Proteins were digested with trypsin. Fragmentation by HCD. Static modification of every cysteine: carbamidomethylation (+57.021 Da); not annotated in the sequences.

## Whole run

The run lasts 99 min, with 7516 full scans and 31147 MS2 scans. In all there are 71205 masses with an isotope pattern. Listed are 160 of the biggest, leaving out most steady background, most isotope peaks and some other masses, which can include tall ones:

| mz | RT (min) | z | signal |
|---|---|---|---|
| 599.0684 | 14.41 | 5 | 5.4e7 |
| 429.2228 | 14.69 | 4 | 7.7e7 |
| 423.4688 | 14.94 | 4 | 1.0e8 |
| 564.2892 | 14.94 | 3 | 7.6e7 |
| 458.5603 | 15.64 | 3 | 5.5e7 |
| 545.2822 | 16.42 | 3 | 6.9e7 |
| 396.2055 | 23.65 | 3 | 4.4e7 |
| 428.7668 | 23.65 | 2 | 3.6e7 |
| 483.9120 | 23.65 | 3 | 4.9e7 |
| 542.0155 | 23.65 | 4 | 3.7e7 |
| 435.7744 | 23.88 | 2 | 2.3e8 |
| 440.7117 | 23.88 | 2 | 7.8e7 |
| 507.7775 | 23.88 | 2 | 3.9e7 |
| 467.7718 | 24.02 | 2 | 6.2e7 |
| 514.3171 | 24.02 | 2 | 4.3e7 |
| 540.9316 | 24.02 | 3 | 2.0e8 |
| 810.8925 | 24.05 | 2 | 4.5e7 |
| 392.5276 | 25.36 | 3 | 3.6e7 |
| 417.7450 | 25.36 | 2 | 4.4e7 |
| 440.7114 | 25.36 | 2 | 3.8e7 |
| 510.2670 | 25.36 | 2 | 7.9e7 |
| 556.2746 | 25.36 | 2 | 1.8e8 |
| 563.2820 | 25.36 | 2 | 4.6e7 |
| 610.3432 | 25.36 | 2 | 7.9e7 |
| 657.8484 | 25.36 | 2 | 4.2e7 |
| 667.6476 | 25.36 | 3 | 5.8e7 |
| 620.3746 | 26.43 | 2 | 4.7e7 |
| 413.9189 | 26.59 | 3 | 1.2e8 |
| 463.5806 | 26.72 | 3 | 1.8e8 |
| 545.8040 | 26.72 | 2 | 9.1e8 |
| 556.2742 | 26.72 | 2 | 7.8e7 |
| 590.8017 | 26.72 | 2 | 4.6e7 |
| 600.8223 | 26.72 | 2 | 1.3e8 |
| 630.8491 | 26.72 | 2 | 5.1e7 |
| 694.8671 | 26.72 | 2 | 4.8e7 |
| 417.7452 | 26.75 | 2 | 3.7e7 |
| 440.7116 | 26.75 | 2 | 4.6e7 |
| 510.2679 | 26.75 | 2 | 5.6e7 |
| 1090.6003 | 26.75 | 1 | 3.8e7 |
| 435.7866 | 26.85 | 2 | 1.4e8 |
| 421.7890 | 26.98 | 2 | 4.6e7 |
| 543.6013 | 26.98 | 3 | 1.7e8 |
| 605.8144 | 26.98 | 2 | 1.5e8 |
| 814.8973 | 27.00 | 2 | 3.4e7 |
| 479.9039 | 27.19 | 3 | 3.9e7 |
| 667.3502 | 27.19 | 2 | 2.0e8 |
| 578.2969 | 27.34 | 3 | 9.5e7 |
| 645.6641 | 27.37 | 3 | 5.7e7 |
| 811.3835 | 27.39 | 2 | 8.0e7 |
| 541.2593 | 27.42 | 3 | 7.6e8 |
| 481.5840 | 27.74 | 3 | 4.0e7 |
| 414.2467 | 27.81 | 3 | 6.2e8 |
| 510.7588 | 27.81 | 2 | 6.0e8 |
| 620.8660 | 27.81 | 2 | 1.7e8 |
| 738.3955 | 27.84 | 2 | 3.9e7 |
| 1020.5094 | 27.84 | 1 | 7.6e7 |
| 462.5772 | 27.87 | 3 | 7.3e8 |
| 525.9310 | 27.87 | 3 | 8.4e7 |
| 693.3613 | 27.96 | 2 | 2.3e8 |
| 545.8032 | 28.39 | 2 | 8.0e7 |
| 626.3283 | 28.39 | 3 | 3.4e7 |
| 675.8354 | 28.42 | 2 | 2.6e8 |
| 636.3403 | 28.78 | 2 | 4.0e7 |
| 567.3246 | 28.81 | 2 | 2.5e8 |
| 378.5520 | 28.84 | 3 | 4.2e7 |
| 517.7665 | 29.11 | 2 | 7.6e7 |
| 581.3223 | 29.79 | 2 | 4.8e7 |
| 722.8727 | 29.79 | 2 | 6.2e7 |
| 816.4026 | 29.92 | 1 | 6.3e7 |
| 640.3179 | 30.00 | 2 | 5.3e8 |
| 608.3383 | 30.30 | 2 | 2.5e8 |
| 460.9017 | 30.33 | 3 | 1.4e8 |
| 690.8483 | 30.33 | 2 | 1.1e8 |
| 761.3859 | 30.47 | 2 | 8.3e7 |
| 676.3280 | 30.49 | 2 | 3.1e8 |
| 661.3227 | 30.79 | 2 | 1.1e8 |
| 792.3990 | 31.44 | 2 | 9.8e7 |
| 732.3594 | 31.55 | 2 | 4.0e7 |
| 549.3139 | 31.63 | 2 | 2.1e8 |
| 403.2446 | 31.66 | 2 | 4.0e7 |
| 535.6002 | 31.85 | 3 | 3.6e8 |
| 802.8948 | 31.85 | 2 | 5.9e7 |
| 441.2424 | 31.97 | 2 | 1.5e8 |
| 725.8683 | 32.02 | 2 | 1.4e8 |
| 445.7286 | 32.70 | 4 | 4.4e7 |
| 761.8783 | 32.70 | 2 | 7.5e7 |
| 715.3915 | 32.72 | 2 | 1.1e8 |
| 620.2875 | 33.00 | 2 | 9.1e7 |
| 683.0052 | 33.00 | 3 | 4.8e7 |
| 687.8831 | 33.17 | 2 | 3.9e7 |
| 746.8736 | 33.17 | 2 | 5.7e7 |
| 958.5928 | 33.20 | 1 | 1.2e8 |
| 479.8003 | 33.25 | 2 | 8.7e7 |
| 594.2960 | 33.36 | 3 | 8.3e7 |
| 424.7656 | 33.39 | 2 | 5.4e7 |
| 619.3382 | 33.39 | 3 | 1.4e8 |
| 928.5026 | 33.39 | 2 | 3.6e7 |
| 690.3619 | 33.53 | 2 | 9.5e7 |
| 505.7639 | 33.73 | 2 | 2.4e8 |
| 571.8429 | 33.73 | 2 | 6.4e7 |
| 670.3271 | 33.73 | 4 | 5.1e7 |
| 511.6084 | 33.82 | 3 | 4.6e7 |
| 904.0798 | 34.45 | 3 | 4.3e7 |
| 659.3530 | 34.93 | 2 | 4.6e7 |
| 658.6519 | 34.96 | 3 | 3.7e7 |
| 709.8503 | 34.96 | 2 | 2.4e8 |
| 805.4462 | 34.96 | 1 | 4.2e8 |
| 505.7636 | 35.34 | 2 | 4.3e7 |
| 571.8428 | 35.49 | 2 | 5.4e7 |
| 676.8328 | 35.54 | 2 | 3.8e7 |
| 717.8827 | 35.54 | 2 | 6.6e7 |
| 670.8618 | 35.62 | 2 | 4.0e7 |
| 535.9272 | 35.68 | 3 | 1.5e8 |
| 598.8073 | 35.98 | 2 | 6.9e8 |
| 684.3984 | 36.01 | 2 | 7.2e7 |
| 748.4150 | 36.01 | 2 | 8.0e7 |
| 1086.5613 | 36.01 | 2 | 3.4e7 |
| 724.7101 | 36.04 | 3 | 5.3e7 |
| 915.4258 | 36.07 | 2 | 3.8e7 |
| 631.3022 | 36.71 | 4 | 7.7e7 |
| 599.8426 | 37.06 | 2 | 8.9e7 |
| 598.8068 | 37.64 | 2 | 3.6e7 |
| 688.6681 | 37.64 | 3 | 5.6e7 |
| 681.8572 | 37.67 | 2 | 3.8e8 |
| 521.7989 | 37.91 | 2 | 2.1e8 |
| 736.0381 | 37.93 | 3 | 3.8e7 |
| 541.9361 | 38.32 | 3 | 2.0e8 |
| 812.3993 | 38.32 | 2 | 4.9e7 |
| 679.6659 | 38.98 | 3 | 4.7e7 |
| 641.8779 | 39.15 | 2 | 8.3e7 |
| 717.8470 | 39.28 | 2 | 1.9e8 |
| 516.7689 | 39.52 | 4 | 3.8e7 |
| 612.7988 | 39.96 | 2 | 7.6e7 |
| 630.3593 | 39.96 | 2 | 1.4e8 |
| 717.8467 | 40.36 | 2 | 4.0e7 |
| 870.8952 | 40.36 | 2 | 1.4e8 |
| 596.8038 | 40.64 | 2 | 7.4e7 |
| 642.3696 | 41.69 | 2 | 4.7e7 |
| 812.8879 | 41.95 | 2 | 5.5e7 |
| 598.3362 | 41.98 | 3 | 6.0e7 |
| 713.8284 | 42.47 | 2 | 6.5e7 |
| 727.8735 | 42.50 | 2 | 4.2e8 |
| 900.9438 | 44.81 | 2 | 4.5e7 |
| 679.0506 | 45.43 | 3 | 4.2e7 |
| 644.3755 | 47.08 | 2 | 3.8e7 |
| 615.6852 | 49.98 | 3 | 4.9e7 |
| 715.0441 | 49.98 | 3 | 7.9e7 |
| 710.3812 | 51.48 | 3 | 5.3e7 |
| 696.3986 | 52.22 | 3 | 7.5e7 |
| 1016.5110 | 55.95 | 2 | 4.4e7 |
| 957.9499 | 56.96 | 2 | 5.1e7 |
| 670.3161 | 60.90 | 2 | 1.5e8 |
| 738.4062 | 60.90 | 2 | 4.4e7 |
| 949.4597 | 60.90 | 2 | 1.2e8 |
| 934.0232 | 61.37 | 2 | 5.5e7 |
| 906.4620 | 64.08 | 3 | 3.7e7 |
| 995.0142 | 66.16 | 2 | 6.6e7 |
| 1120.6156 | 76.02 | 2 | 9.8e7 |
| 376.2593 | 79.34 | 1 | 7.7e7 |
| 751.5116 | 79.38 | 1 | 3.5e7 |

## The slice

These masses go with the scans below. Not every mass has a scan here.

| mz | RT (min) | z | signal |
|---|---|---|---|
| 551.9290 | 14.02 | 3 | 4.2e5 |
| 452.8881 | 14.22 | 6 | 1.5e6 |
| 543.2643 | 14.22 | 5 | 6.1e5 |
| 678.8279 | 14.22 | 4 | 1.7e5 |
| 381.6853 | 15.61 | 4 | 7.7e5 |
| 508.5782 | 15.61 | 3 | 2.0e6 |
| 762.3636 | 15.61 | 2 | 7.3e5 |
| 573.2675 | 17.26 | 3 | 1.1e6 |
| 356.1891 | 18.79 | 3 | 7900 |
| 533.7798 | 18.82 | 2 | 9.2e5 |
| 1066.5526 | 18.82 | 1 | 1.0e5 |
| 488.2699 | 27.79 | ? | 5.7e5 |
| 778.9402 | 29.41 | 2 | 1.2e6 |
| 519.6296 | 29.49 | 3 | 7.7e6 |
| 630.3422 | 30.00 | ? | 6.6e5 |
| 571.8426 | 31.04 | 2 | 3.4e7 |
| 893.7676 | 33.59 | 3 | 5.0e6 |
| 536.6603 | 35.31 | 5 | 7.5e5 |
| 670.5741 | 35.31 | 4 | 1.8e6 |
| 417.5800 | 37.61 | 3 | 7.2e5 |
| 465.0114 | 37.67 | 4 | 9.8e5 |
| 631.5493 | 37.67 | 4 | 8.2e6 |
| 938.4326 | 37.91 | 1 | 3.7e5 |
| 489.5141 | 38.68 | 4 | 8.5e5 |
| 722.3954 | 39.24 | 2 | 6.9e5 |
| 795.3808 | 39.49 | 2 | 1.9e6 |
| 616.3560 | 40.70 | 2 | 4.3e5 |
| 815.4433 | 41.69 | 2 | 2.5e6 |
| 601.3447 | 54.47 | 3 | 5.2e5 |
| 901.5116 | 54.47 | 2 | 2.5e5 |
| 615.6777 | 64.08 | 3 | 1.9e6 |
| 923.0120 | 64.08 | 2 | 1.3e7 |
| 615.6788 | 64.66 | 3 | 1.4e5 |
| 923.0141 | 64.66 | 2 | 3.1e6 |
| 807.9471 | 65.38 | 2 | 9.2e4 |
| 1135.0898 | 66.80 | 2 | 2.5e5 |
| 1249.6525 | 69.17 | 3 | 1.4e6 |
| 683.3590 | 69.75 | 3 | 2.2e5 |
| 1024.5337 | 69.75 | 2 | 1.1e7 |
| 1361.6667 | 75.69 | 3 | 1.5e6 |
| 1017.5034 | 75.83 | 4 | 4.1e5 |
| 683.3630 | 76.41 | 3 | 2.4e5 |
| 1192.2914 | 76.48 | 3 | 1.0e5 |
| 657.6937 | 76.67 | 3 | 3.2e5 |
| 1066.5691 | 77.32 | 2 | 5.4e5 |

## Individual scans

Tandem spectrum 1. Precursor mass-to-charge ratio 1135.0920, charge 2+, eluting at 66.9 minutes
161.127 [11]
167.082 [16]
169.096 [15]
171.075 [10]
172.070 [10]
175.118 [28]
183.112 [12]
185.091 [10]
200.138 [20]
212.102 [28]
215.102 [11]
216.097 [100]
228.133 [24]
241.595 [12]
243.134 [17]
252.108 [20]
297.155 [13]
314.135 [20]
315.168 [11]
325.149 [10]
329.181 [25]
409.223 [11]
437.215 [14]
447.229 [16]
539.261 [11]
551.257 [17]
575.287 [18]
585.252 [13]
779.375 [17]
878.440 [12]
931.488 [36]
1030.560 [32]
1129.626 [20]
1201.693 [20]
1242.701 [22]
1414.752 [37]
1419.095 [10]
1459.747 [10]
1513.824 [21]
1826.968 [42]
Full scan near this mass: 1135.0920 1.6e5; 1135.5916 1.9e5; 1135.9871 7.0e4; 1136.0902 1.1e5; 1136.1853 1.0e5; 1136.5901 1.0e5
Match: TNLNPSEVGDIVVGSVLGAGSQR, 0.99
Fragment ions: 216.10 [b2], 1826.97 [y19], 1414.75 [y15], 931.49 [y10], 1030.56 [y11], 212.10 [internal NP], 175.12 [y1], 329.18 [b3], 228.13 [internal NL], 1242.70 [y13], 1513.82 [y16], 200.14 [internal NL-CO], 1129.63 [y12], 314.14 [internal PSE], 575.29 [y6], 167.08 [internal PS-H2O], 447.23 [y4], 585.25 [internal PSEVGD], 185.09 [internal PS]

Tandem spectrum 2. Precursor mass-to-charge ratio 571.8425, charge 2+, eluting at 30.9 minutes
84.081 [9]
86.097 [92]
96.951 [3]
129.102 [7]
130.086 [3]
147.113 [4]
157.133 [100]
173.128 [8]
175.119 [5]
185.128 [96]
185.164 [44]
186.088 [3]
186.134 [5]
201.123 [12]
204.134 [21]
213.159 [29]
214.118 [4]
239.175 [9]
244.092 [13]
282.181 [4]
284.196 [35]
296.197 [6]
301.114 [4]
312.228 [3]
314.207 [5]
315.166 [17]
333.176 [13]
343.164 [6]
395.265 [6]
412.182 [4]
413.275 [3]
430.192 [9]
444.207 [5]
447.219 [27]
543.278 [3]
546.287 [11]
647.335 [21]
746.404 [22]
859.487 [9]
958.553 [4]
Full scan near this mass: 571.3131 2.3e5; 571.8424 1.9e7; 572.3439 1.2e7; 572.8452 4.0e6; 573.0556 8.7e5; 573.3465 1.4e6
Match: AIVIVTVNEGK, 0.99
Fragment ions: 157.13 [a2], 185.13 [b2], 86.10 [imm. L/I], 185.16 [internal IV-CO], 284.20 [b3], 213.16 [internal IV], 447.22 [y4], 746.40 [y7], 647.34 [y6], 204.13 [y2], 315.17 [y3-H2O], 244.09 [internal NE], 333.18 [y3], 201.12 [internal VT], 546.29 [y5], 84.08 [imm. K-NH3], 859.49 [y8], 430.19 [y4-NH3], 173.13 [internal VT-CO], 129.10 [y1-H2O], 296.20 [internal IVT-H2O], 444.21 [internal TVNE], 314.21 [internal IVT], 147.11 [y1], 214.12 [internal VN], 301.11 [internal NEG], 958.55 [y9], 312.23 [internal VIV], 130.09 [y1-NH3], 413.28 [internal VIVT]

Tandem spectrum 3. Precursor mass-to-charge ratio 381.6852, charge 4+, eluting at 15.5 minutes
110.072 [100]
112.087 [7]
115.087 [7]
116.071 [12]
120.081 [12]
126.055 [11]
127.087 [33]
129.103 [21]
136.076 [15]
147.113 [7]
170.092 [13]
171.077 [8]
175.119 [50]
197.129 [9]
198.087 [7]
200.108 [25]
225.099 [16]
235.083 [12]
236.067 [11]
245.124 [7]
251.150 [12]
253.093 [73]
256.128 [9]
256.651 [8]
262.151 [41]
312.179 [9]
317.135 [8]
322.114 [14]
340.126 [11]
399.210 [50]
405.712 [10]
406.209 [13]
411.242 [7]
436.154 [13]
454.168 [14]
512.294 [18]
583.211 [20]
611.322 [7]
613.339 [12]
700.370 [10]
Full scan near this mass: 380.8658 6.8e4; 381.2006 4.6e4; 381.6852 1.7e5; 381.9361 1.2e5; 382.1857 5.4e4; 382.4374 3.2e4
Match: DHSNELQSTLHSR, 0.99
Fragment ions: 110.07 [imm. H], 253.09 [b2], 175.12 [y1], 399.21 [y3], 262.15 [y2], 200.11 [y3++], 583.21 [b5], 512.29 [y4], 225.10 [a2], 322.11 [b3-H2O], 454.17 [b4], 436.15 [b4-H2O], 406.21 [y7-NH3++], 251.15 [internal LH], 613.34 [y5], 235.08 [b2-H2O], 340.13 [b3], 405.71 [y7-H2O++], 700.37 [y6], 256.65 [y4++], 112.09 [imm. R-NH3], 245.12 [y2-NH3]

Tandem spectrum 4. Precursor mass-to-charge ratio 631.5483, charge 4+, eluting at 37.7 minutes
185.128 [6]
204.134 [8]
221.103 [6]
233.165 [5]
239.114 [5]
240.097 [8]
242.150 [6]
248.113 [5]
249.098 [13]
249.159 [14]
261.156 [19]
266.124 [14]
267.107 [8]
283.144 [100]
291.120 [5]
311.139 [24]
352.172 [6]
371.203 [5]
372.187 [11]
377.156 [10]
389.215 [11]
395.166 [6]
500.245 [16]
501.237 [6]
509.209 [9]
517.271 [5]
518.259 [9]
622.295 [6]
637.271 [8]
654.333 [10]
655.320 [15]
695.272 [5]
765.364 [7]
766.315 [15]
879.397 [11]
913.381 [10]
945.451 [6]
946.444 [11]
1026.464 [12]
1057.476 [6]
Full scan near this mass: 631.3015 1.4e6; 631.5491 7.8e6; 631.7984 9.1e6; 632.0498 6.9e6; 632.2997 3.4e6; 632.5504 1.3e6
Match: FYLAGNHEQEFLQYQHQ[Deamidated]QGGK, 0.30; or FYLAGNHEQEFLQYQ[Deamidated]HQQGGK, 0.30; or FYLAGN[Deamidated]HEQEFLQYQHQQGGK, 0.10; or FYLAGNHEQEFLQ[Deamidated]YQHQQGGK, 0.05
Fragment ions for the leading candidate: 283.14 [a2], 311.14 [b2], 261.16 [y3], 655.32 [y6], 266.12 [internal QH], 249.10 [internal HE-H2O], 389.22 [y4], 946.44 [y8], 372.19 [y4-NH3], 377.16 [internal HEQ-H2O], 509.21 [internal NHEQ], 518.26 [y5], 267.11 [internal HE], 204.13 [y2], 395.17 [internal HEQ], 242.15 [internal LQ], 1057.48 [y9-NH3], 185.13 [internal LA], 239.11 [internal HE-CO], 371.20 [y4-H2O]

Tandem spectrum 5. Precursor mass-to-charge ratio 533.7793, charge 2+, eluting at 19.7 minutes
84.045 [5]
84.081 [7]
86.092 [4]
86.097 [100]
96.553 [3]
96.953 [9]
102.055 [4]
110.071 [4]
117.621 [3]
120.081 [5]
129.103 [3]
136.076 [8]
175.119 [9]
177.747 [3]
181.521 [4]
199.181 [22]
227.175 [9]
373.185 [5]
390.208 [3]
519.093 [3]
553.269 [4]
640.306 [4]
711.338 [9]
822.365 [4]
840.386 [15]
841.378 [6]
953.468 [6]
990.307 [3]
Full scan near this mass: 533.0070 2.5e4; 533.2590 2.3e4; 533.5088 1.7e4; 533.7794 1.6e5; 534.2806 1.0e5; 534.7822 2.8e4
Match: ILEASYNTR, 0.99
Fragment ions: 86.10 [imm. L/I], 199.18 [a2], 840.39 [y7], 227.18 [b2], 175.12 [y1], 711.34 [y6], 136.08 [imm. Y], 953.47 [y8], 84.05 [imm. E-H2O], 373.19 [y3-NH3], 102.06 [imm. E], 640.31 [y5], 553.27 [y4], 822.37 [y7-H2O], 390.21 [y3]

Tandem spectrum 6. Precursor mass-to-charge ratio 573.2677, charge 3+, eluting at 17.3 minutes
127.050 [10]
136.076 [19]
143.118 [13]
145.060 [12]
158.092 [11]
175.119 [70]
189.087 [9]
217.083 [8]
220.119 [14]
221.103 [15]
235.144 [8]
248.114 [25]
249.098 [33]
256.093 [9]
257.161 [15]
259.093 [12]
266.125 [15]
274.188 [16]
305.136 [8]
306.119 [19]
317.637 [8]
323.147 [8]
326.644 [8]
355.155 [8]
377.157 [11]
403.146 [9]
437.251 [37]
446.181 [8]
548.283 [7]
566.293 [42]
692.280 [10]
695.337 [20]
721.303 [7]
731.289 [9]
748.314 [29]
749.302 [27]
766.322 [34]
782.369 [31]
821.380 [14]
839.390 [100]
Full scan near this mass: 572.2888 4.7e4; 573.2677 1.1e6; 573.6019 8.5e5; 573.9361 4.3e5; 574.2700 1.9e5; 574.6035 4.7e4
Match: not identified

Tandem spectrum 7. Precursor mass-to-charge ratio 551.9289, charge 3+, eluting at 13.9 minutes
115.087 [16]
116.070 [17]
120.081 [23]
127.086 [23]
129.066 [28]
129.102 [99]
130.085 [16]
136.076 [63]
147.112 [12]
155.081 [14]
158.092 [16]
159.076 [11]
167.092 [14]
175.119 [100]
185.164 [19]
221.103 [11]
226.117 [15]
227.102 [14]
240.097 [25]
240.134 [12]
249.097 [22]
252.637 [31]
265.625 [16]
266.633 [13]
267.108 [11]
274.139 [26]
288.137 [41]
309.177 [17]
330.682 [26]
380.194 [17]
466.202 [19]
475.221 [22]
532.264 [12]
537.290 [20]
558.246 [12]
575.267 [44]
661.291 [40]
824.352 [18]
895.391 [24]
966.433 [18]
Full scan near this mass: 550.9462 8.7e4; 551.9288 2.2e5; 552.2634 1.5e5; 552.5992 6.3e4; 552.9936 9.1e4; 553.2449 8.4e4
Match: HK[Carbamyl]EHIAAYGEGNER, 0.45; or [Carbamyl]-HKEHIAAYGEGNER, 0.40
Fragment ions for the leading candidate: 175.12 [y1], 136.08 [imm. Y], 575.27 [b4], 288.14 [b4++], 661.29 [y6], 895.39 [y8], 475.22 [y4], 249.10 [internal EH-H2O], 966.43 [y9], 824.35 [y7], 380.19 [b6++], 158.09 [y1-NH3], 558.25 [b4-NH3], 267.11 [internal EH]

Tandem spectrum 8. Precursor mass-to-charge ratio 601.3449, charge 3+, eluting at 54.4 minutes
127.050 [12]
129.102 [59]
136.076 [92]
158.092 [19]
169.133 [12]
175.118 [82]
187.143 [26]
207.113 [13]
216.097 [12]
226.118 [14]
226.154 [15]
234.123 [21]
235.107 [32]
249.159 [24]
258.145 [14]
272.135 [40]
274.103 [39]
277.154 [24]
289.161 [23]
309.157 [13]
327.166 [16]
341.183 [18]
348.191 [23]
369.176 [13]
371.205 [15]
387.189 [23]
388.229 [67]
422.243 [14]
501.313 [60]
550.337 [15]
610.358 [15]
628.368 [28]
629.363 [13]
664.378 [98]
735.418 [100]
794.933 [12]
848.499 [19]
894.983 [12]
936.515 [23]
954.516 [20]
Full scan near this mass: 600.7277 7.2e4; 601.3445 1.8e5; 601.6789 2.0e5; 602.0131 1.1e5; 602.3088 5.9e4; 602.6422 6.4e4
Match: GDTIKLPAGTIAYLVNR, 0.99
Fragment ions: 735.42 [y6], 664.38 [y5], 136.08 [imm. Y], 175.12 [y1], 388.23 [y3], 501.31 [y4], 272.14 [y2-NH3], 274.10 [b3], 235.11 [internal AY], 628.37 [b6], 277.15 [internal YL], 249.16 [internal YL-CO], 936.52 [b10-H2O], 387.19 [b4], 348.19 [internal IAY], 289.16 [y2], 954.52 [b10], 848.50 [y7], 158.09 [y1-NH3], 327.17 [internal PAGT], 610.36 [b6-H2O], 371.21 [y3-NH3], 258.15 [b5++], 226.12 [internal PAG], 369.18 [b4-H2O], 207.11 [internal AY-CO]

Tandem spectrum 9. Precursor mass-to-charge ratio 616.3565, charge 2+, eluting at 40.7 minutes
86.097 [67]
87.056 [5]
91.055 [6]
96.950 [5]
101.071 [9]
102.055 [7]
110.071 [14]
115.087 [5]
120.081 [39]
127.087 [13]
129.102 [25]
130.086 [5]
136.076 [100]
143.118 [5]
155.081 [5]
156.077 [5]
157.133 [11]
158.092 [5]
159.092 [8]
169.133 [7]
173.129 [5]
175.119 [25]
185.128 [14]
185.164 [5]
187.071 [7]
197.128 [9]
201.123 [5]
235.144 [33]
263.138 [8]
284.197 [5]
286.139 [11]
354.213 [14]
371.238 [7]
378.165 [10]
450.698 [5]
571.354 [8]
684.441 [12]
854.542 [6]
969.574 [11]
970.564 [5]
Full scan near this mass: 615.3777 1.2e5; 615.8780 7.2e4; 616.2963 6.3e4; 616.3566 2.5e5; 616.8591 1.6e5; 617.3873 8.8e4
Match: YVDAVLTVPVR, 0.99
Fragment ions: 136.08 [imm. Y], 86.10 [imm. L/I], 235.14 [a2], 175.12 [y1], 354.21 [y3-NH3], 684.44 [y6], 969.57 [y9], 286.14 [internal VDA], 378.17 [b3], 197.13 [internal VP], 571.35 [y5], 263.14 [b2], 169.13 [internal VP-CO], 371.24 [y3], 187.07 [internal DA], 854.54 [y8], 201.12 [internal TV], 158.09 [y1-NH3], 173.13 [internal TV-CO], 284.20 [internal AVL]

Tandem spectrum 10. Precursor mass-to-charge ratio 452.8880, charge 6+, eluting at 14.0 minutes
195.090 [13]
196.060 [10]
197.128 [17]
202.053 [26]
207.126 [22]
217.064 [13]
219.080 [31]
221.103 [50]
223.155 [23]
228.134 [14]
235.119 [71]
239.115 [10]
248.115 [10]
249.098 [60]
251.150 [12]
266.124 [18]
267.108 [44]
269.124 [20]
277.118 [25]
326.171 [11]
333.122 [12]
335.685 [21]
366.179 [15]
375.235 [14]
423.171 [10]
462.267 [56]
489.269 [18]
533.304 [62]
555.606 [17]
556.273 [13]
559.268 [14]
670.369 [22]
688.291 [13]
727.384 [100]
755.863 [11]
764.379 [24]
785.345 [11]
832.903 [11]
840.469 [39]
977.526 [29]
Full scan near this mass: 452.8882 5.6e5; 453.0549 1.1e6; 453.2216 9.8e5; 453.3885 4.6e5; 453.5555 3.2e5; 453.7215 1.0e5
Match: GVAM[Oxidation]NPVEHPHGGGNHQHIGHASTVR, 0.90
Fragment ions: 727.38 [y7], 235.12 [internal HP], 533.30 [y5], 249.10 [internal EH-H2O], 462.27 [y4], 267.11 [internal EH], 840.47 [y8], 219.08 [internal AM[Oxidation]], 977.53 [y9], 764.38 [y15++], 223.16 [internal HI-CO], 670.37 [y6], 335.69 [y6++], 266.12 [internal HQ], 489.27 [y9++], 555.61 [y16+++], 197.13 [internal PV], 366.18 [internal VEH], 228.13 [b3], 375.24 [y3], 333.12 [internal AM[Oxidation]N], 251.15 [internal HI], 326.17 [internal PVE], 832.90 [y16++], 755.86 [y15-NH3++], 239.12 [internal EH-CO]

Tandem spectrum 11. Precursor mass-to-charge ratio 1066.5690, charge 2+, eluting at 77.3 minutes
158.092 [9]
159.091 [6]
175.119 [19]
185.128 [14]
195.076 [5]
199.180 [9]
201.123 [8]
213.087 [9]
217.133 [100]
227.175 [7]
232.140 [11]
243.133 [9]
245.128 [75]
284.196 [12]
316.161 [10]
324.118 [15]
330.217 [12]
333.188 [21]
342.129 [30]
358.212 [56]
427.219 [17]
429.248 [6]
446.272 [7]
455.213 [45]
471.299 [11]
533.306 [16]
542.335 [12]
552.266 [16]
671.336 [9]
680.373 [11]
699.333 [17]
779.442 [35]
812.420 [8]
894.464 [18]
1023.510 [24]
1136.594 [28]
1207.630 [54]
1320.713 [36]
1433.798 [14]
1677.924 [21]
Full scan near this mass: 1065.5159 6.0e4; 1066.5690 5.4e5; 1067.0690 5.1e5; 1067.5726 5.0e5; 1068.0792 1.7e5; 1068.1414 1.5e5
Match: [Gln->pyro-Glu]-QTELPFLLAIEDVFSITGR, 0.99
Fragment ions: 217.13 [internal PF-CO], 245.13 [internal PF], 358.21 [internal LPF], 1207.63 [y11], 455.21 [b4], 1320.71 [y12], 779.44 [y7], 342.13 [b3], 1136.59 [y10], 1023.51 [y9], 333.19 [y3], 1677.92 [y15], 175.12 [y1], 894.46 [y8], 427.22 [a4], 699.33 [b6], 552.27 [b5], 533.31 [y5], 324.12 [b3-H2O], 1433.80 [y13], 185.13 [internal LA], 542.34 [internal PFLLA], 471.30 [internal LPFL], 680.37 [y6], 232.14 [y2], 316.16 [y3-NH3], 213.09 [b2], 243.13 [internal EL], 671.34 [a6], 158.09 [y1-NH3], 199.18 [internal LL-CO], 812.42 [b7], 201.12 [internal SI], 446.27 [y4], 227.18 [internal LL], 429.25 [y4-NH3], 195.08 [b2-H2O]

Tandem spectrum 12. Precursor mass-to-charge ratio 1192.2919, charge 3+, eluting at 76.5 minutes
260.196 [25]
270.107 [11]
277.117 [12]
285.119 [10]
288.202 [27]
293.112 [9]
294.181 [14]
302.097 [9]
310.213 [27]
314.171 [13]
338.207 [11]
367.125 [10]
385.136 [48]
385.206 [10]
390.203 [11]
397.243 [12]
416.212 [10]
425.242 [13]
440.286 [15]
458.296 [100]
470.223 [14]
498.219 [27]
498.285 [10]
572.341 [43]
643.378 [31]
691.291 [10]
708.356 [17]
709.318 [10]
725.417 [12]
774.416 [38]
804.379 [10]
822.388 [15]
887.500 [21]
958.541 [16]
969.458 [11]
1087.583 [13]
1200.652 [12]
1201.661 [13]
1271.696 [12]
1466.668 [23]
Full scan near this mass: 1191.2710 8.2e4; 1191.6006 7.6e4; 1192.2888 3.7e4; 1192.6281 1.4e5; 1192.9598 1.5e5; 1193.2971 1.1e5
Match: ELLSSYEFPGDDIPIVSGSALLALEALMANPTLK, 0.90
Fragment ions: 458.30 [y4], 385.14 [internal PGDD], 572.34 [y5], 774.42 [y7], 643.38 [y6], 498.22 [internal PGDDI], 310.21 [internal PIV], 260.20 [y2], 1466.67 [b13], 887.50 [y8], 958.54 [y9], 822.39 [b7], 440.29 [y4-H2O], 314.17 [internal ALE], 1201.66 [y11 iso1], 425.24 [b4-H2O], 1087.58 [y10], 1271.70 [y12], 277.12 [internal EF], 397.24 [internal PIVS], 1200.65 [y11], 338.21 [b3-H2O], 969.46 [b8], 270.11 [internal PGD], 804.38 [b7-H2O], 385.21 [internal ALEA], 293.11 [internal YE]

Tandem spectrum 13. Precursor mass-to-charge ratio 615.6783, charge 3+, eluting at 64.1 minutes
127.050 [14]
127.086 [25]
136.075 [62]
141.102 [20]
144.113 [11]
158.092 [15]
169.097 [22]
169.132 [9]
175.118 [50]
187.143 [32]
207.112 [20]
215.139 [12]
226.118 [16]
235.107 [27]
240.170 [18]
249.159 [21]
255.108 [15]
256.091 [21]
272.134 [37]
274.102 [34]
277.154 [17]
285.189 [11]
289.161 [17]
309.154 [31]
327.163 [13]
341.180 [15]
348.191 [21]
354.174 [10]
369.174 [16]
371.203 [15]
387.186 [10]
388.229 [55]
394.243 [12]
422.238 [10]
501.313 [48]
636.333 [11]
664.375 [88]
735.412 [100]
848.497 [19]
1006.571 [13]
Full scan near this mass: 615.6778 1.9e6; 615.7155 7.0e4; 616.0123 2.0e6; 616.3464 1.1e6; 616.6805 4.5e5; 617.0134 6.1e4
Compared with scan 8, the neutral mass is about 43.00 Da heavier. The peaks in common include scan 8's b4, y1, y2, y3, y4, y5, y6 and y7.
Match: GDTIK[Carbamyl]LPAGTIAYLVNR, 0.90
Fragment ions: 735.41 [y6], 664.38 [y5], 136.08 [imm. Y], 388.23 [y3], 175.12 [y1], 501.31 [y4], 272.13 [y2-NH3], 274.10 [b3], 187.14 [internal TI-CO], 235.11 [internal AY], 169.10 [internal PA], 249.16 [internal YL-CO], 348.19 [internal IAY], 256.09 [b3-H2O], 207.11 [internal AY-CO], 141.10 [internal PA-CO], 848.50 [y7], 289.16 [y2], 277.15 [internal YL], 226.12 [internal PAG], 369.17 [b4-H2O], 371.20 [y3-NH3], 158.09 [y1-NH3], 1006.57 [y9], 327.16 [internal PAGT], 215.14 [internal TI], 285.19 [internal IK[Carbamyl]], 387.19 [b4]

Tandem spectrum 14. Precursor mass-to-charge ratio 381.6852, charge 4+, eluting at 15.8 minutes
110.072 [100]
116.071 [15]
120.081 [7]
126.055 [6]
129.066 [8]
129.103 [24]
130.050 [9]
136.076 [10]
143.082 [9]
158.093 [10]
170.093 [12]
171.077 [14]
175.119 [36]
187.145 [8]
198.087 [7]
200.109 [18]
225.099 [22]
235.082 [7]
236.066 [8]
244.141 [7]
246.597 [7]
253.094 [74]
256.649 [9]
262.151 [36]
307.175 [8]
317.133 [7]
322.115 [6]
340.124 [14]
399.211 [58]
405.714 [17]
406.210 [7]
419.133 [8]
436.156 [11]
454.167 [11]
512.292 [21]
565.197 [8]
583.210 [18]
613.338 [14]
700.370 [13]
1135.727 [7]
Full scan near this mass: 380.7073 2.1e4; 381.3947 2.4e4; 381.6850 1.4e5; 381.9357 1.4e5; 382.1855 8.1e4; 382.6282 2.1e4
Same precursor as scan 3 and at about the same time. The peaks in common include that scan's y1, y2, y3, y3++, y4, y4++, y5 and y6.
Match: DHSNELQSTLHSR, 0.99
Fragment ions: 110.07 [imm. H], 253.09 [b2], 399.21 [y3], 175.12 [y1], 262.15 [y2], 225.10 [a2], 512.29 [y4], 583.21 [b5], 200.11 [y3++], 405.71 [y7-H2O++], 340.12 [b3], 613.34 [y5], 700.37 [y6], 454.17 [b4], 436.16 [b4-H2O], 158.09 [y1-NH3], 256.65 [y4++], 307.18 [y5++], 565.20 [b5-H2O], 406.21 [y7-NH3++], 235.08 [b2-H2O], 244.14 [y2-H2O], 322.12 [b3-H2O]

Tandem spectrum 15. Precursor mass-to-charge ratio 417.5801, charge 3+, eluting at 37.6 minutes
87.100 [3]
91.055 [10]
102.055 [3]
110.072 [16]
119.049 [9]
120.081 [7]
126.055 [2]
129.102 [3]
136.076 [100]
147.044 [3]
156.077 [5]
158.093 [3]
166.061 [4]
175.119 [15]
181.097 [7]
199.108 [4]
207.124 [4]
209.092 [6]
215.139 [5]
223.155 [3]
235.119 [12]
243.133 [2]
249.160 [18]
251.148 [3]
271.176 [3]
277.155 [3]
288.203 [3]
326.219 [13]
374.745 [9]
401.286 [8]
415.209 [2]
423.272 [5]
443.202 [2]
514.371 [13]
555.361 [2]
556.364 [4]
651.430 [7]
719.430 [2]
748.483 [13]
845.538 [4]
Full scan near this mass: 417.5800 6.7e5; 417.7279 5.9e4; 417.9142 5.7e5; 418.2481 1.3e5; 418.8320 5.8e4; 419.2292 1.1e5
Match: YLEPPHIILR, 0.50; or YIEPPHIILR, 0.50
Fragment ions for the leading candidate: 136.08 [imm. Y], 249.16 [a2], 110.07 [imm. H], 175.12 [y1], 514.37 [y4], 326.22 [y5++], 748.48 [y6], 235.12 [internal PH], 374.75 [y6++], 401.29 [y3], 651.43 [y5], 423.27 [y7++], 215.14 [internal LE-CO], 207.12 [internal PH-CO], 845.54 [y7], 271.18 [y2-NH3], 223.16 [internal HI-CO], 277.16 [b2], 288.20 [y2], 102.06 [imm. E], 251.15 [internal HI], 158.09 [y1-NH3], 243.13 [internal LE]

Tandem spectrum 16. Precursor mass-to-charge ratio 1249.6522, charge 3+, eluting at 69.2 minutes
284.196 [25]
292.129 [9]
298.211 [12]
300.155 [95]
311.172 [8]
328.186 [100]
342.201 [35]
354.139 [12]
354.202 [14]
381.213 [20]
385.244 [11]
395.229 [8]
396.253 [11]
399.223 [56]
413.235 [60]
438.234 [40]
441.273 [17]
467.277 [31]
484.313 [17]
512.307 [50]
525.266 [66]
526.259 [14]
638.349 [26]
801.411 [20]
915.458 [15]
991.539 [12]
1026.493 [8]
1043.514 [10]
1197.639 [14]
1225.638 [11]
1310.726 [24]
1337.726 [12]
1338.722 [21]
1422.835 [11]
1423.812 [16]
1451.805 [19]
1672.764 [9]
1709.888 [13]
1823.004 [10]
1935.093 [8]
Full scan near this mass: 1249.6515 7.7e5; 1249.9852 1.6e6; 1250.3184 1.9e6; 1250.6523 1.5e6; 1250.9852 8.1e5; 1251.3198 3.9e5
Match: VLDLAIPVNRPGQLQSFLLSGN[Deamidated]QNQQNYLSGFSK, 0.25; or VLDLAIPVNRPGQLQSFLLSGNQN[Deamidated]QQNYLSGFSK, 0.20; or VLDLAIPVNRPGQLQSFLLSGNQNQ[Deamidated]QNYLSGFSK, 0.15; or VLDLAIPVNRPGQLQSFLLSGNQ[Deamidated]NQQNYLSGFSK, 0.15
Fragment ions for the leading candidate: 328.19 [b3], 300.16 [internal DLA], 525.27 [y5], 512.31 [b5], 438.23 [y4], 342.20 [internal LDL], 638.35 [y6], 801.41 [y7], 381.21 [y3], 441.27 [b4], 484.31 [a5], 915.46 [y8], 298.21 [internal LAI], 1043.51 [y9], 292.13 [internal SGF], 1672.76 [y15], 311.17 [internal PVN], 1026.49 [y9-NH3]

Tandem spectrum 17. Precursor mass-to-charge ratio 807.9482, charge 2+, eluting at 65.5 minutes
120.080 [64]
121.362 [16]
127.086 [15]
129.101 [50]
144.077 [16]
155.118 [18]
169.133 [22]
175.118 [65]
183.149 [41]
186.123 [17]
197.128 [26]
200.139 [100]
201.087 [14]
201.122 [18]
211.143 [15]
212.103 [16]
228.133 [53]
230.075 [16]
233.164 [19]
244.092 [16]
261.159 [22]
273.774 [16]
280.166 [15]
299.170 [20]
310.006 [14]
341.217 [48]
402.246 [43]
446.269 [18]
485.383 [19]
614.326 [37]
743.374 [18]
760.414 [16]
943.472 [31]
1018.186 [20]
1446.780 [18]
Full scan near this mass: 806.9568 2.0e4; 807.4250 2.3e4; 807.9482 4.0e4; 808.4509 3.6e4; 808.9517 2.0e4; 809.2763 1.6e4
Match: NLLFALTVEPDNLR, 0.99
Fragment ions: 200.14 [a2], 175.12 [y1], 120.08 [imm. F], 228.13 [b2], 341.22 [b3], 402.25 [y3], 614.33 [y5], 943.47 [y8], 261.16 [internal LF], 233.16 [internal LF-CO], 201.12 [internal TV], 743.37 [y6], 230.08 [internal DN]

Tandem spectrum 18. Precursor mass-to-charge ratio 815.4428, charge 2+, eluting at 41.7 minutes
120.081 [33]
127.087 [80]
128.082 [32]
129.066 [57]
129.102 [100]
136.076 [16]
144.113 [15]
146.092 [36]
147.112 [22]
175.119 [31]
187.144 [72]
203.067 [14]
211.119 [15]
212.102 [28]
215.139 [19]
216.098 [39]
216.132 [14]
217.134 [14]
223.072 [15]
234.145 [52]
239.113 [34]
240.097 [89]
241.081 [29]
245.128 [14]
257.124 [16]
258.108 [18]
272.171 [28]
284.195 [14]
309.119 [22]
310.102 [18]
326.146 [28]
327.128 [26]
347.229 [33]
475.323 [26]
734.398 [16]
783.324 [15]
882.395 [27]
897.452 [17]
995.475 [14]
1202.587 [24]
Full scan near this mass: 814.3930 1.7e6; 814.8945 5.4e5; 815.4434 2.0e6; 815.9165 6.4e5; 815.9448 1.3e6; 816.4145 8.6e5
Match: no peptide assigned

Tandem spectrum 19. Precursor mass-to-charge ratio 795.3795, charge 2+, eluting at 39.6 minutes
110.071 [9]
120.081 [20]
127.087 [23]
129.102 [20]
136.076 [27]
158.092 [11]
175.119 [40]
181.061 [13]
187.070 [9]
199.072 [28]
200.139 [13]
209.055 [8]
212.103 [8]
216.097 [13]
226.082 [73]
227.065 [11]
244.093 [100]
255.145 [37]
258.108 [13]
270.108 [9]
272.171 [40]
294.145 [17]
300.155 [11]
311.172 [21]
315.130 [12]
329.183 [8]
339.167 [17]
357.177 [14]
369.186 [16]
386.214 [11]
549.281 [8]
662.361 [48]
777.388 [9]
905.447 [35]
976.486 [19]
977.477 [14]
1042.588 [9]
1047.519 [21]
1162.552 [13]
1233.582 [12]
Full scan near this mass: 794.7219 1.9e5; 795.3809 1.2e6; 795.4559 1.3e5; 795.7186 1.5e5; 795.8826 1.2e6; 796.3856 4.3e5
Match: ENIADAAGADLYNPR, 0.99
Fragment ions: 244.09 [b2], 226.08 [b2-H2O], 662.36 [y5], 272.17 [y2], 175.12 [y1], 255.15 [y2-NH3], 905.45 [y8], 136.08 [imm. Y], 1047.52 [y10], 976.49 [y9], 339.17 [b3-H2O], 369.19 [y3-NH3], 357.18 [b3], 258.11 [internal ADA], 1162.55 [y11], 216.10 [a2], 315.13 [internal DAAG], 1233.58 [y12], 158.09 [y1-NH3], 300.16 [internal IAD], 386.21 [y3], 227.07 [b2-NH3], 777.39 [y6], 187.07 [internal AD], 549.28 [y4], 212.10 [internal NP], 329.18 [a3]

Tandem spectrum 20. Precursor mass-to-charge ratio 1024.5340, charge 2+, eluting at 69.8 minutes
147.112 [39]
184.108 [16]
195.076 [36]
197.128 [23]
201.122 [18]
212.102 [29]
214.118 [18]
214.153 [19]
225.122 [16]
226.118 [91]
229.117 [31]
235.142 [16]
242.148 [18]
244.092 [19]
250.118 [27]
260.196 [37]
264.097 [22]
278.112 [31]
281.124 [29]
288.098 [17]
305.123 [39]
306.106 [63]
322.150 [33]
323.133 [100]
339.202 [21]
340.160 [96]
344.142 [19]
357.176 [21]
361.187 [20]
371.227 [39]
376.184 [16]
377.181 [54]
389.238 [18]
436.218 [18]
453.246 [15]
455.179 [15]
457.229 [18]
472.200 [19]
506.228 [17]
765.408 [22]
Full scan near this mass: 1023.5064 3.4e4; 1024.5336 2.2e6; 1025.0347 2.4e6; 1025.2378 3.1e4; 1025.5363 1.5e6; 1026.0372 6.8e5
Match: NPQLQDLDIFVNYVEIK, 0.90
Fragment ions: 323.13 [b3-NH3], 340.16 [b3], 226.12 [internal PQ], 377.18 [internal VNY], 147.11 [y1], 371.23 [y3-H2O], 260.20 [y2], 195.08 [b2-NH3], 322.15 [b3-H2O], 278.11 [internal NY], 229.12 [internal DL], 212.10 [b2], 250.12 [internal NY-CO], 765.41 [y6], 357.18 [internal LQD], 339.20 [internal PQL], 361.19 [internal FVN], 214.15 [internal QL-CO], 344.14 [internal DLD], 244.09 [internal QD], 472.20 [internal QDLD], 214.12 [internal VN], 242.15 [internal QL], 389.24 [y3], 201.12 [internal DL-CO], 457.23 [internal DLDI], 436.22 [b4-NH3], 376.18 [internal DIF], 184.11 [a2], 453.25 [b4]

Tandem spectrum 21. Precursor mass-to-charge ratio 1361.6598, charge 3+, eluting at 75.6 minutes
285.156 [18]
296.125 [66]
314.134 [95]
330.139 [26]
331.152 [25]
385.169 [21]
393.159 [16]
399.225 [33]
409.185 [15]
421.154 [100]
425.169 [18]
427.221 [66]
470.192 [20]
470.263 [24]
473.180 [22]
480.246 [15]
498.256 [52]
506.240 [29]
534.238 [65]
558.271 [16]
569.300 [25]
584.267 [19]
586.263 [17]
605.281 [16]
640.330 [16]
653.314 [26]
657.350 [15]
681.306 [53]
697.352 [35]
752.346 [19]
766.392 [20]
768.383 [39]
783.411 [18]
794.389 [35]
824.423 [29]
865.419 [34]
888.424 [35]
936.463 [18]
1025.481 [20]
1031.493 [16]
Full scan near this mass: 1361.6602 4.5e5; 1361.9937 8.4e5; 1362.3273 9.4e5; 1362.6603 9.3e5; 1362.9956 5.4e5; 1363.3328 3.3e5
Match: AAQPSEIAPCYLFLASLQDSSYFTGQVLHPNGGM[Oxidation]IVNA, 0.60
Fragment ions: 768.38 [b8], 697.35 [b7], 888.42 [y9], 399.23 [y4-NH3], 824.42 [y9-CH4SO], 1025.48 [b10], 584.27 [b6], 285.16 [y3-H2O]

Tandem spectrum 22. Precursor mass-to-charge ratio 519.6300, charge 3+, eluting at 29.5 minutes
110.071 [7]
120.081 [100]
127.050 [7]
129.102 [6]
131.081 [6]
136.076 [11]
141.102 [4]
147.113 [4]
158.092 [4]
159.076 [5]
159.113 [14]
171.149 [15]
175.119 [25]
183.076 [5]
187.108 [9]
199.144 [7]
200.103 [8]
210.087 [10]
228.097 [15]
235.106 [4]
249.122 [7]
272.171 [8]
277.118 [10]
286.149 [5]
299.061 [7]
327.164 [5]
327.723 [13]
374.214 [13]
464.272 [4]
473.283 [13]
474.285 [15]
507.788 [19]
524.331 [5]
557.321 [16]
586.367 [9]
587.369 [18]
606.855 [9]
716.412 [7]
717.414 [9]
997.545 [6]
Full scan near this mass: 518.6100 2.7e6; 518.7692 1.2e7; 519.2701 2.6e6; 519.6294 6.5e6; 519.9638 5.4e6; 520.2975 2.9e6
Match: ASSVVVSGTDIIRPR, 0.99
Fragment ions: 175.12 [y1], 507.79 [y9++], 557.32 [y10++], 228.10 [b3-H2O], 327.72 [y5++], 606.86 [y11++], 272.17 [y2], 131.08 [a2], 997.55 [y9-NH3], 159.08 [b2], 327.16 [b4-H2O], 524.33 [y4-NH3], 464.27 [y8++], 158.09 [y1-NH3]

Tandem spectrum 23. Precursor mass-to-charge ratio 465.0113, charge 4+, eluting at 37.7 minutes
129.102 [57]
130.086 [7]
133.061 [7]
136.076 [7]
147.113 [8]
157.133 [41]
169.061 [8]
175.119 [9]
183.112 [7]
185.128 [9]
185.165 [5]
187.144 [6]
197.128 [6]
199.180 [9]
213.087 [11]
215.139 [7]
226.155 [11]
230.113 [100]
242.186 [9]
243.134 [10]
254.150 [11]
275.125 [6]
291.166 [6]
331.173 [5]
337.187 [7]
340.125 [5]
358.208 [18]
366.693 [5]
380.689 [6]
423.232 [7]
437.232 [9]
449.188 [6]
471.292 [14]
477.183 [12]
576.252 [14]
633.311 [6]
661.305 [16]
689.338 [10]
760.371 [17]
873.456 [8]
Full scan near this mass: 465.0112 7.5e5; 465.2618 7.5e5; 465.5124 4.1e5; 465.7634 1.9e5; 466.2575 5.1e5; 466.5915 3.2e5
Match: ALSDHHVILEGTLLKPN, 0.99
Fragment ions: 230.11 [y2], 157.13 [a2], 358.21 [y3], 760.37 [b7], 661.31 [b6], 471.29 [y4], 477.18 [internal SDHH], 213.09 [y2-NH3], 254.15 [b3-H2O], 226.16 [internal KP], 243.13 [internal LE], 185.13 [b2], 242.19 [internal LK], 437.23 [b8++], 873.46 [b8], 215.14 [internal TL], 133.06 [y1], 197.13 [internal TL-H2O], 275.13 [internal HH], 380.69 [b7++], 633.31 [a6], 187.14 [internal TL-CO], 340.13 [internal SDH]

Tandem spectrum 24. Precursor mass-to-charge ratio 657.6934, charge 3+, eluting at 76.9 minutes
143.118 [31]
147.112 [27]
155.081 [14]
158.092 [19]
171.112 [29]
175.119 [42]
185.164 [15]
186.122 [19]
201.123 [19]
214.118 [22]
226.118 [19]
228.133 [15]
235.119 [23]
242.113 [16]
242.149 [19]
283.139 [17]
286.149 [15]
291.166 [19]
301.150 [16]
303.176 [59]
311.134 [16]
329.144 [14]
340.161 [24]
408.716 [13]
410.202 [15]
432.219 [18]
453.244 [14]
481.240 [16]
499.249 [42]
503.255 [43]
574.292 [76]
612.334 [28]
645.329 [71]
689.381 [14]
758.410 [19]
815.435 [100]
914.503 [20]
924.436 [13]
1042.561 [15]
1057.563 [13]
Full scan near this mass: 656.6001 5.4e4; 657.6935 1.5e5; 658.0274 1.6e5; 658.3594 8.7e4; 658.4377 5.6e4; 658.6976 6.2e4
Match: not identified

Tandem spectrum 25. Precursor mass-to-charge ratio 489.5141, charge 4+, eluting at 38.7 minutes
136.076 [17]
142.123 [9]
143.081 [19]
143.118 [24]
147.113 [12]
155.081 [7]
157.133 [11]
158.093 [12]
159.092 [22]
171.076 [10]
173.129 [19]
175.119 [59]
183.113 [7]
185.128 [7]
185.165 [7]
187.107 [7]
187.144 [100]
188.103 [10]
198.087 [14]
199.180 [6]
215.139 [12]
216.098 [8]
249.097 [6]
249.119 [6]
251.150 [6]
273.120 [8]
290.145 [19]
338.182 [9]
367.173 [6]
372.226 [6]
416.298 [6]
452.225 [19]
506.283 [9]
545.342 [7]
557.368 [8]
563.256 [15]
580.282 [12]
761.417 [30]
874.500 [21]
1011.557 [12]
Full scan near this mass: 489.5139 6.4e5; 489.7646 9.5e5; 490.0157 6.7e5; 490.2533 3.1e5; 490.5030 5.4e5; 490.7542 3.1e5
Match: TLNTVWTQHLSEEIKR, 0.90
Fragment ions: 187.14 [a2], 175.12 [y1], 761.42 [y6], 159.09 [imm. W], 874.50 [y7], 198.09 [internal NT-H2O], 215.14 [b2], 158.09 [y1-NH3], 1011.56 [y8], 188.10 [internal NT-CO], 338.18 [internal HLS], 506.28 [y8++], 216.10 [internal NT], 545.34 [y4], 416.30 [y3], 251.15 [internal HL], 367.17 [internal TQH]

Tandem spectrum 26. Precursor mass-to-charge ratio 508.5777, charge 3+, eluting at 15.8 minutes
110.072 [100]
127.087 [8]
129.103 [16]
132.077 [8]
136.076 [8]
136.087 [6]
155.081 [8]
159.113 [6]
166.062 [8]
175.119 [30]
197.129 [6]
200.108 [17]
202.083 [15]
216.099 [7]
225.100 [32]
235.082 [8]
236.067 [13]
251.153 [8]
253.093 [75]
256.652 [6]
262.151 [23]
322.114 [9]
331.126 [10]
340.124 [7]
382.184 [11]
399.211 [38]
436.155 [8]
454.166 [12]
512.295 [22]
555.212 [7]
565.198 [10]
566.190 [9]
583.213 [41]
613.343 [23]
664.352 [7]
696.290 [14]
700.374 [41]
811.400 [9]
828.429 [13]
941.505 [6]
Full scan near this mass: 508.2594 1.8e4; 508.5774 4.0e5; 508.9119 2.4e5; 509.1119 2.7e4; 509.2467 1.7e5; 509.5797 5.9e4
The same neutral mass as scan 3, at another charge and at about the same time. Shared peaks include scan 3's y1, y2, y3, y3++, y4, y4++, y5 and y6.
Match: DHSNELQSTLHSR, 0.99
Fragment ions: 110.07 [imm. H], 253.09 [b2], 583.21 [b5], 700.37 [y6], 399.21 [y3], 225.10 [a2], 175.12 [y1], 262.15 [y2], 613.34 [y5], 512.30 [y4], 200.11 [y3++], 202.08 [internal SN], 696.29 [b6], 828.43 [y7], 454.17 [b4], 382.18 [y3-NH3], 331.13 [internal SNE], 565.20 [b5-H2O], 811.40 [y7-NH3], 566.19 [b5-NH3], 322.11 [b3-H2O], 251.15 [internal LH], 436.16 [b4-H2O], 235.08 [b2-H2O], 340.12 [b3], 555.21 [a5], 216.10 [internal QS], 941.51 [y8], 256.65 [y4++]

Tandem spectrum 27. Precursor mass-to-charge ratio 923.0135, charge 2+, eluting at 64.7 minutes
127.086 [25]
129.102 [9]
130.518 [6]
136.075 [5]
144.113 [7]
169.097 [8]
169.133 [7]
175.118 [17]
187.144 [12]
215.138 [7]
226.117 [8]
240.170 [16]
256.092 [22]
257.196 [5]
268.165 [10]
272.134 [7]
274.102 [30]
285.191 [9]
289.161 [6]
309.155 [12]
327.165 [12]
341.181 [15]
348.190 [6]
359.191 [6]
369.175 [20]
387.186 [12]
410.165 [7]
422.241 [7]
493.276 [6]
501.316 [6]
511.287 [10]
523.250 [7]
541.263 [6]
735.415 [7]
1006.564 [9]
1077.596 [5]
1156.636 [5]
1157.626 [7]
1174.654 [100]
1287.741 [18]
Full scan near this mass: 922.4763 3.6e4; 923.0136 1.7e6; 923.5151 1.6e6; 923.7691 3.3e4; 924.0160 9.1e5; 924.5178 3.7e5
The same neutral mass as scan 13, at another charge. Shared peaks include scan 13's b3, b4, y1, y2, y4, y6 and y9.
Match: GDTIK[Carbamyl]LPAGTIAYLVNR, 0.90
Fragment ions: 1174.65 [y11], 274.10 [b3], 256.09 [b3-H2O], 369.18 [b4-H2O], 1287.74 [y12], 175.12 [y1], 387.19 [b4], 327.17 [internal PAGT], 187.14 [internal TI-CO], 511.29 [internal PAGTIA], 1006.56 [y9], 285.19 [internal IK[Carbamyl]], 226.12 [internal PAG], 169.10 [internal PA], 215.14 [internal TI], 1157.63 [y11-NH3], 272.13 [y2-NH3], 735.42 [y6], 541.26 [b5-NH3], 289.16 [y2], 348.19 [internal IAY], 359.19 [a4], 501.32 [y4], 1156.64 [y11-H2O], 1077.60 [y10], 136.08 [imm. Y], 257.20 [internal IK[Carbamyl]-CO]

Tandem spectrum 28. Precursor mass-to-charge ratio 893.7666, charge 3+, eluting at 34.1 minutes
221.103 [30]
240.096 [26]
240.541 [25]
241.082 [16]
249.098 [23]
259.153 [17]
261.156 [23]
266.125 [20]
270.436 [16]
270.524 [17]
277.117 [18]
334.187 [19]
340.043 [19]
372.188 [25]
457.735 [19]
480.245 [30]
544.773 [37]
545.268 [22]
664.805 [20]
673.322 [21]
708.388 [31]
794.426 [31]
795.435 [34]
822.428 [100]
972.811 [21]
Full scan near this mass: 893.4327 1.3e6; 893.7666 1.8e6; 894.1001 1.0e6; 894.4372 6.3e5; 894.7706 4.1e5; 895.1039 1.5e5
Match: RFYLAGNHEQEFLQYQHQQGGK isolated at M+1, 0.85
Fragment ions: 822.43 [b7], 544.77 [b9++], 708.39 [b6], 480.25 [b8++], 372.19 [y4-NH3], 261.16 [y3], 673.32 [b11++], 266.13 [internal QH], 664.81 [b11-NH3++]

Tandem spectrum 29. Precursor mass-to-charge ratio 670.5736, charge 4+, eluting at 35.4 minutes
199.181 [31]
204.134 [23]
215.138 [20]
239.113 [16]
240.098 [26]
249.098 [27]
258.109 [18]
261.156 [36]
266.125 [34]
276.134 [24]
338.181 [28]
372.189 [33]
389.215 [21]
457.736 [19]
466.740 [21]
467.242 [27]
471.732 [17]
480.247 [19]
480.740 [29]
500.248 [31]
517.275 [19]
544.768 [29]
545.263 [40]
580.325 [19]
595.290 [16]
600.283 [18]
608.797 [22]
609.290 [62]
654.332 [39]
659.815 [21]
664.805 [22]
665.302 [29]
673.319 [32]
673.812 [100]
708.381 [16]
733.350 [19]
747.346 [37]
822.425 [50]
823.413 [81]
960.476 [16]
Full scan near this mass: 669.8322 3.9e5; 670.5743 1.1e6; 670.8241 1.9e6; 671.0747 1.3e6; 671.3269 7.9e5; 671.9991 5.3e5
Match: RFYLAGN[Deamidated]HEQEFLQYQHQQGGK, 0.90; or RFYLAGNHEQ[Deamidated]EFLQYQHQQGGK, 0.05
Fragment ions for the leading candidate: 673.81 [b11++], 823.41 [b7], 609.29 [b10++], 545.26 [b9++], 654.33 [y6], 747.35 [b12++], 261.16 [y3], 266.13 [internal QH], 372.19 [y4-NH3], 500.25 [y5-NH3], 480.74 [b8++], 665.30 [b11-NH3++], 467.24 [b3], 240.10 [internal EQ-H2O], 204.13 [y2], 664.81 [b11-H2O++], 389.22 [y4], 580.33 [b4], 517.28 [y5], 600.28 [b10-H2O++], 258.11 [internal EQ], 471.73 [b8-H2O++], 708.38 [b6], 960.48 [b8]

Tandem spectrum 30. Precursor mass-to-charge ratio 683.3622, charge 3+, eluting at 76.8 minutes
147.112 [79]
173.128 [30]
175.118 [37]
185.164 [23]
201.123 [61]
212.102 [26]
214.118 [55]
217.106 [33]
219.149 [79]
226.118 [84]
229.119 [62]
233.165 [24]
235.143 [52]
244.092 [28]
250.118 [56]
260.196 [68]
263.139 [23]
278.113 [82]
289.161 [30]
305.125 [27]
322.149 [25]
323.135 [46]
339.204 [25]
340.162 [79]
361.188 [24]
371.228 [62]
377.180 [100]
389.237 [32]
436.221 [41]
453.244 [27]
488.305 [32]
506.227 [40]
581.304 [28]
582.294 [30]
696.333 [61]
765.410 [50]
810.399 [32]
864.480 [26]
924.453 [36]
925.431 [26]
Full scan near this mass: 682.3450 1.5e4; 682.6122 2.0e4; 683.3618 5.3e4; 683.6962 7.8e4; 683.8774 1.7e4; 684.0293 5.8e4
Same neutral mass as scan 20, at another charge, but 7 min later. The peaks in common include that scan's b2, b3, b4, y1, y2, y3 and y6.
Match: NPQLQDLDIFVNYVEIK, 0.99
Fragment ions: 377.18 [internal VNY], 226.12 [internal PQ], 278.11 [internal NY], 340.16 [b3], 147.11 [y1], 260.20 [y2], 229.12 [internal DL], 371.23 [y3-H2O], 201.12 [internal DL-CO], 696.33 [b6], 250.12 [internal NY-CO], 214.12 [internal VN], 235.14 [internal YV-CO], 765.41 [y6], 323.14 [b3-NH3], 436.22 [b4-NH3], 506.23 [internal NYVE], 389.24 [y3], 488.31 [y4], 244.09 [internal QD], 581.30 [b5], 453.24 [b4], 864.48 [y7], 212.10 [b2], 322.15 [b3-H2O], 339.20 [internal PQL], 361.19 [internal FVN], 263.14 [internal YV]

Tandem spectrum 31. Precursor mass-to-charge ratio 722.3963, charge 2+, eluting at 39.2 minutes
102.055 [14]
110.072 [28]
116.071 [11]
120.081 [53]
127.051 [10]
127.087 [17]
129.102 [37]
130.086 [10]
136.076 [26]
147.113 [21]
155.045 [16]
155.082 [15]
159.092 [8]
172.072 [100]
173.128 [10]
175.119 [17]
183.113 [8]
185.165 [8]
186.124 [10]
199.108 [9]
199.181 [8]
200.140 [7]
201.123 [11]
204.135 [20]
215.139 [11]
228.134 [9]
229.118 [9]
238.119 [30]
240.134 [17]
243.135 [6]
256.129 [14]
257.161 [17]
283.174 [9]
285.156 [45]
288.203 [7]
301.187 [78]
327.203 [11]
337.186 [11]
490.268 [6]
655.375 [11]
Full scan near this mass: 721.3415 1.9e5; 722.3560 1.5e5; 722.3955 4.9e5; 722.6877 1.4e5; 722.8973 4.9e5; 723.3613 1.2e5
Match: GNLIVEYPGTVPGK, 0.85
Fragment ions: 172.07 [b2], 301.19 [y3], 285.16 [b3], 129.10 [y1-H2O], 238.12 [internal PGT-H2O], 136.08 [imm. Y], 147.11 [y1], 204.14 [y2], 257.16 [a3], 127.09 [internal PG-CO], 155.05 [b2-NH3], 155.08 [internal PG], 256.13 [internal PGT], 102.06 [imm. E], 201.12 [internal TV], 655.38 [y7], 173.13 [internal TV-CO], 186.12 [y2-H2O], 130.09 [y1-NH3], 283.17 [y3-H2O], 229.12 [internal VE], 228.13 [internal NL], 183.11 [internal TV-H2O], 200.14 [internal NL-CO]

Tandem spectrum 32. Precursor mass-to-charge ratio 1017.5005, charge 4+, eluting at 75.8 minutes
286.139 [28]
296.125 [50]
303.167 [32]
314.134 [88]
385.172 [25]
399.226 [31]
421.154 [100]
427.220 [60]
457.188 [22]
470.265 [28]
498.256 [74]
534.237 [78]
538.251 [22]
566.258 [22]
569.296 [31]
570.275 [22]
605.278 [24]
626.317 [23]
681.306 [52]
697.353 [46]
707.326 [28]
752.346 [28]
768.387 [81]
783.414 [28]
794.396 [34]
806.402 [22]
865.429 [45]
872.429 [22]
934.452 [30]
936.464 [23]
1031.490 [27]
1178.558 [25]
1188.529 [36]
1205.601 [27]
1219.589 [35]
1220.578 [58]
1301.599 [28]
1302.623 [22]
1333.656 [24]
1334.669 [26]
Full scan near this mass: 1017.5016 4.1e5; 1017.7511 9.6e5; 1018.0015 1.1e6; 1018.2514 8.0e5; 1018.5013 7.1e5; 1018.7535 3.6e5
Match: AAQPSEIAPCYLFLASLQDSSYFTGQVLHPNGGMIVNA, 0.60
Fragment ions: 421.15 [internal PCY], 314.13 [internal PSE], 768.39 [b8], 534.24 [internal PCYL], 498.26 [internal PSEIA], 427.22 [internal PSEI], 681.31 [internal PCYLF], 296.13 [internal PSE-H2O], 697.35 [b7], 865.43 [b9], 1188.53 [b11], 303.17 [y3], 399.23 [y4-NH3], 286.14 [y3-NH3], 1301.60 [b12], 566.26 [b6-H2O], 872.43 [y9], 457.19 [internal PNGGM]

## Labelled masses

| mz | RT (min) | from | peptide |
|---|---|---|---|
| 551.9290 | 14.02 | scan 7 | HK[Carbamyl]EHIAAYGEGNER (site uncertain) |
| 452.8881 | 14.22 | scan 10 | GVAM[Oxidation]NPVEHPHGGGNHQHIGHASTVR |
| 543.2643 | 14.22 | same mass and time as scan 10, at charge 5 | GVAM[Oxidation]NPVEHPHGGGNHQHIGHASTVR |
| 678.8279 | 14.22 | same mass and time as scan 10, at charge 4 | GVAM[Oxidation]NPVEHPHGGGNHQHIGHASTVR |
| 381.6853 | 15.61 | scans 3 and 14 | DHSNELQSTLHSR |
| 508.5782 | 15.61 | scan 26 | DHSNELQSTLHSR |
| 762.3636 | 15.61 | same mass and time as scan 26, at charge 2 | DHSNELQSTLHSR |
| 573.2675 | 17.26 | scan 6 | unknown |
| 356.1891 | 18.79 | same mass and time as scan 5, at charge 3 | ILEASYNTR |
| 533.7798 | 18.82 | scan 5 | ILEASYNTR |
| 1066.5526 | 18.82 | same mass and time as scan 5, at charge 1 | ILEASYNTR |
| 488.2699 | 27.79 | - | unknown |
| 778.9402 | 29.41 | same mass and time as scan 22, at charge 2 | ASSVVVSGTDIIRPR |
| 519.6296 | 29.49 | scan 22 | ASSVVVSGTDIIRPR |
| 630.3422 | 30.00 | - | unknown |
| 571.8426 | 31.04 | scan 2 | AIVIVTVNEGK |
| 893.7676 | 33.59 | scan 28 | RFYLAGNHEQEFLQYQHQQGGK isolated at M+1 |
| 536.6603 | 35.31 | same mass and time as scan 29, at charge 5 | RFYLAGN[Deamidated]HEQEFLQYQHQQGGK (site uncertain) |
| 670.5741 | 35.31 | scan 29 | RFYLAGN[Deamidated]HEQEFLQYQHQQGGK (site uncertain) |
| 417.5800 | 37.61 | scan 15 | YLEPPHIILR (I or L uncertain) |
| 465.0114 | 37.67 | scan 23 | ALSDHHVILEGTLLKPN |
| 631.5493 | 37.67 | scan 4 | FYLAGNHEQEFLQYQHQ[Deamidated]QGGK (only a guess) |
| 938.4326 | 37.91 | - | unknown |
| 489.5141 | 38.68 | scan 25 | TLNTVWTQHLSEEIKR |
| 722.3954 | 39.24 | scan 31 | GNLIVEYPGTVPGK |
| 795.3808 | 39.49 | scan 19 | ENIADAAGADLYNPR |
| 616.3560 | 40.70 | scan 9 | YVDAVLTVPVR |
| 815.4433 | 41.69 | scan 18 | unknown |
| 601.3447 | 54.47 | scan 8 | GDTIKLPAGTIAYLVNR |
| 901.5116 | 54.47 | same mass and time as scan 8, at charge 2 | GDTIKLPAGTIAYLVNR |
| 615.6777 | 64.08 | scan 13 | GDTIK[Carbamyl]LPAGTIAYLVNR |
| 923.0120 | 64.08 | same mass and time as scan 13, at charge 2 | GDTIK[Carbamyl]LPAGTIAYLVNR |
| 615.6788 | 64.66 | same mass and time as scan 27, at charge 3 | GDTIK[Carbamyl]LPAGTIAYLVNR |
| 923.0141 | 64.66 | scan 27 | GDTIK[Carbamyl]LPAGTIAYLVNR |
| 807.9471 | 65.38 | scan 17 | NLLFALTVEPDNLR |
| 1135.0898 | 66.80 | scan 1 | TNLNPSEVGDIVVGSVLGAGSQR |
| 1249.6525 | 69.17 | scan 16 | VLDLAIPVNRPGQLQSFLLSGN[Deamidated]QNQQNYLSGFSK (only a guess) |
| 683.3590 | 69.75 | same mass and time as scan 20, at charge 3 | NPQLQDLDIFVNYVEIK |
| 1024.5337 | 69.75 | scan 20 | NPQLQDLDIFVNYVEIK |
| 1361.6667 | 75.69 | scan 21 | AAQPSEIAPCYLFLASLQDSSYFTGQVLHPNGGM[Oxidation]IVNA (uncertain) |
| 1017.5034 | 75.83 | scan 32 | AAQPSEIAPCYLFLASLQDSSYFTGQVLHPNGGMIVNA (uncertain) |
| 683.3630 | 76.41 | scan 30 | NPQLQDLDIFVNYVEIK |
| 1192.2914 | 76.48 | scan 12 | ELLSSYEFPGDDIPIVSGSALLALEALMANPTLK |
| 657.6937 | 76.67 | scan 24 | unknown |
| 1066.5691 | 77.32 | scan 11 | [Gln->pyro-Glu]-QTELPFLLAIEDVFSITGR |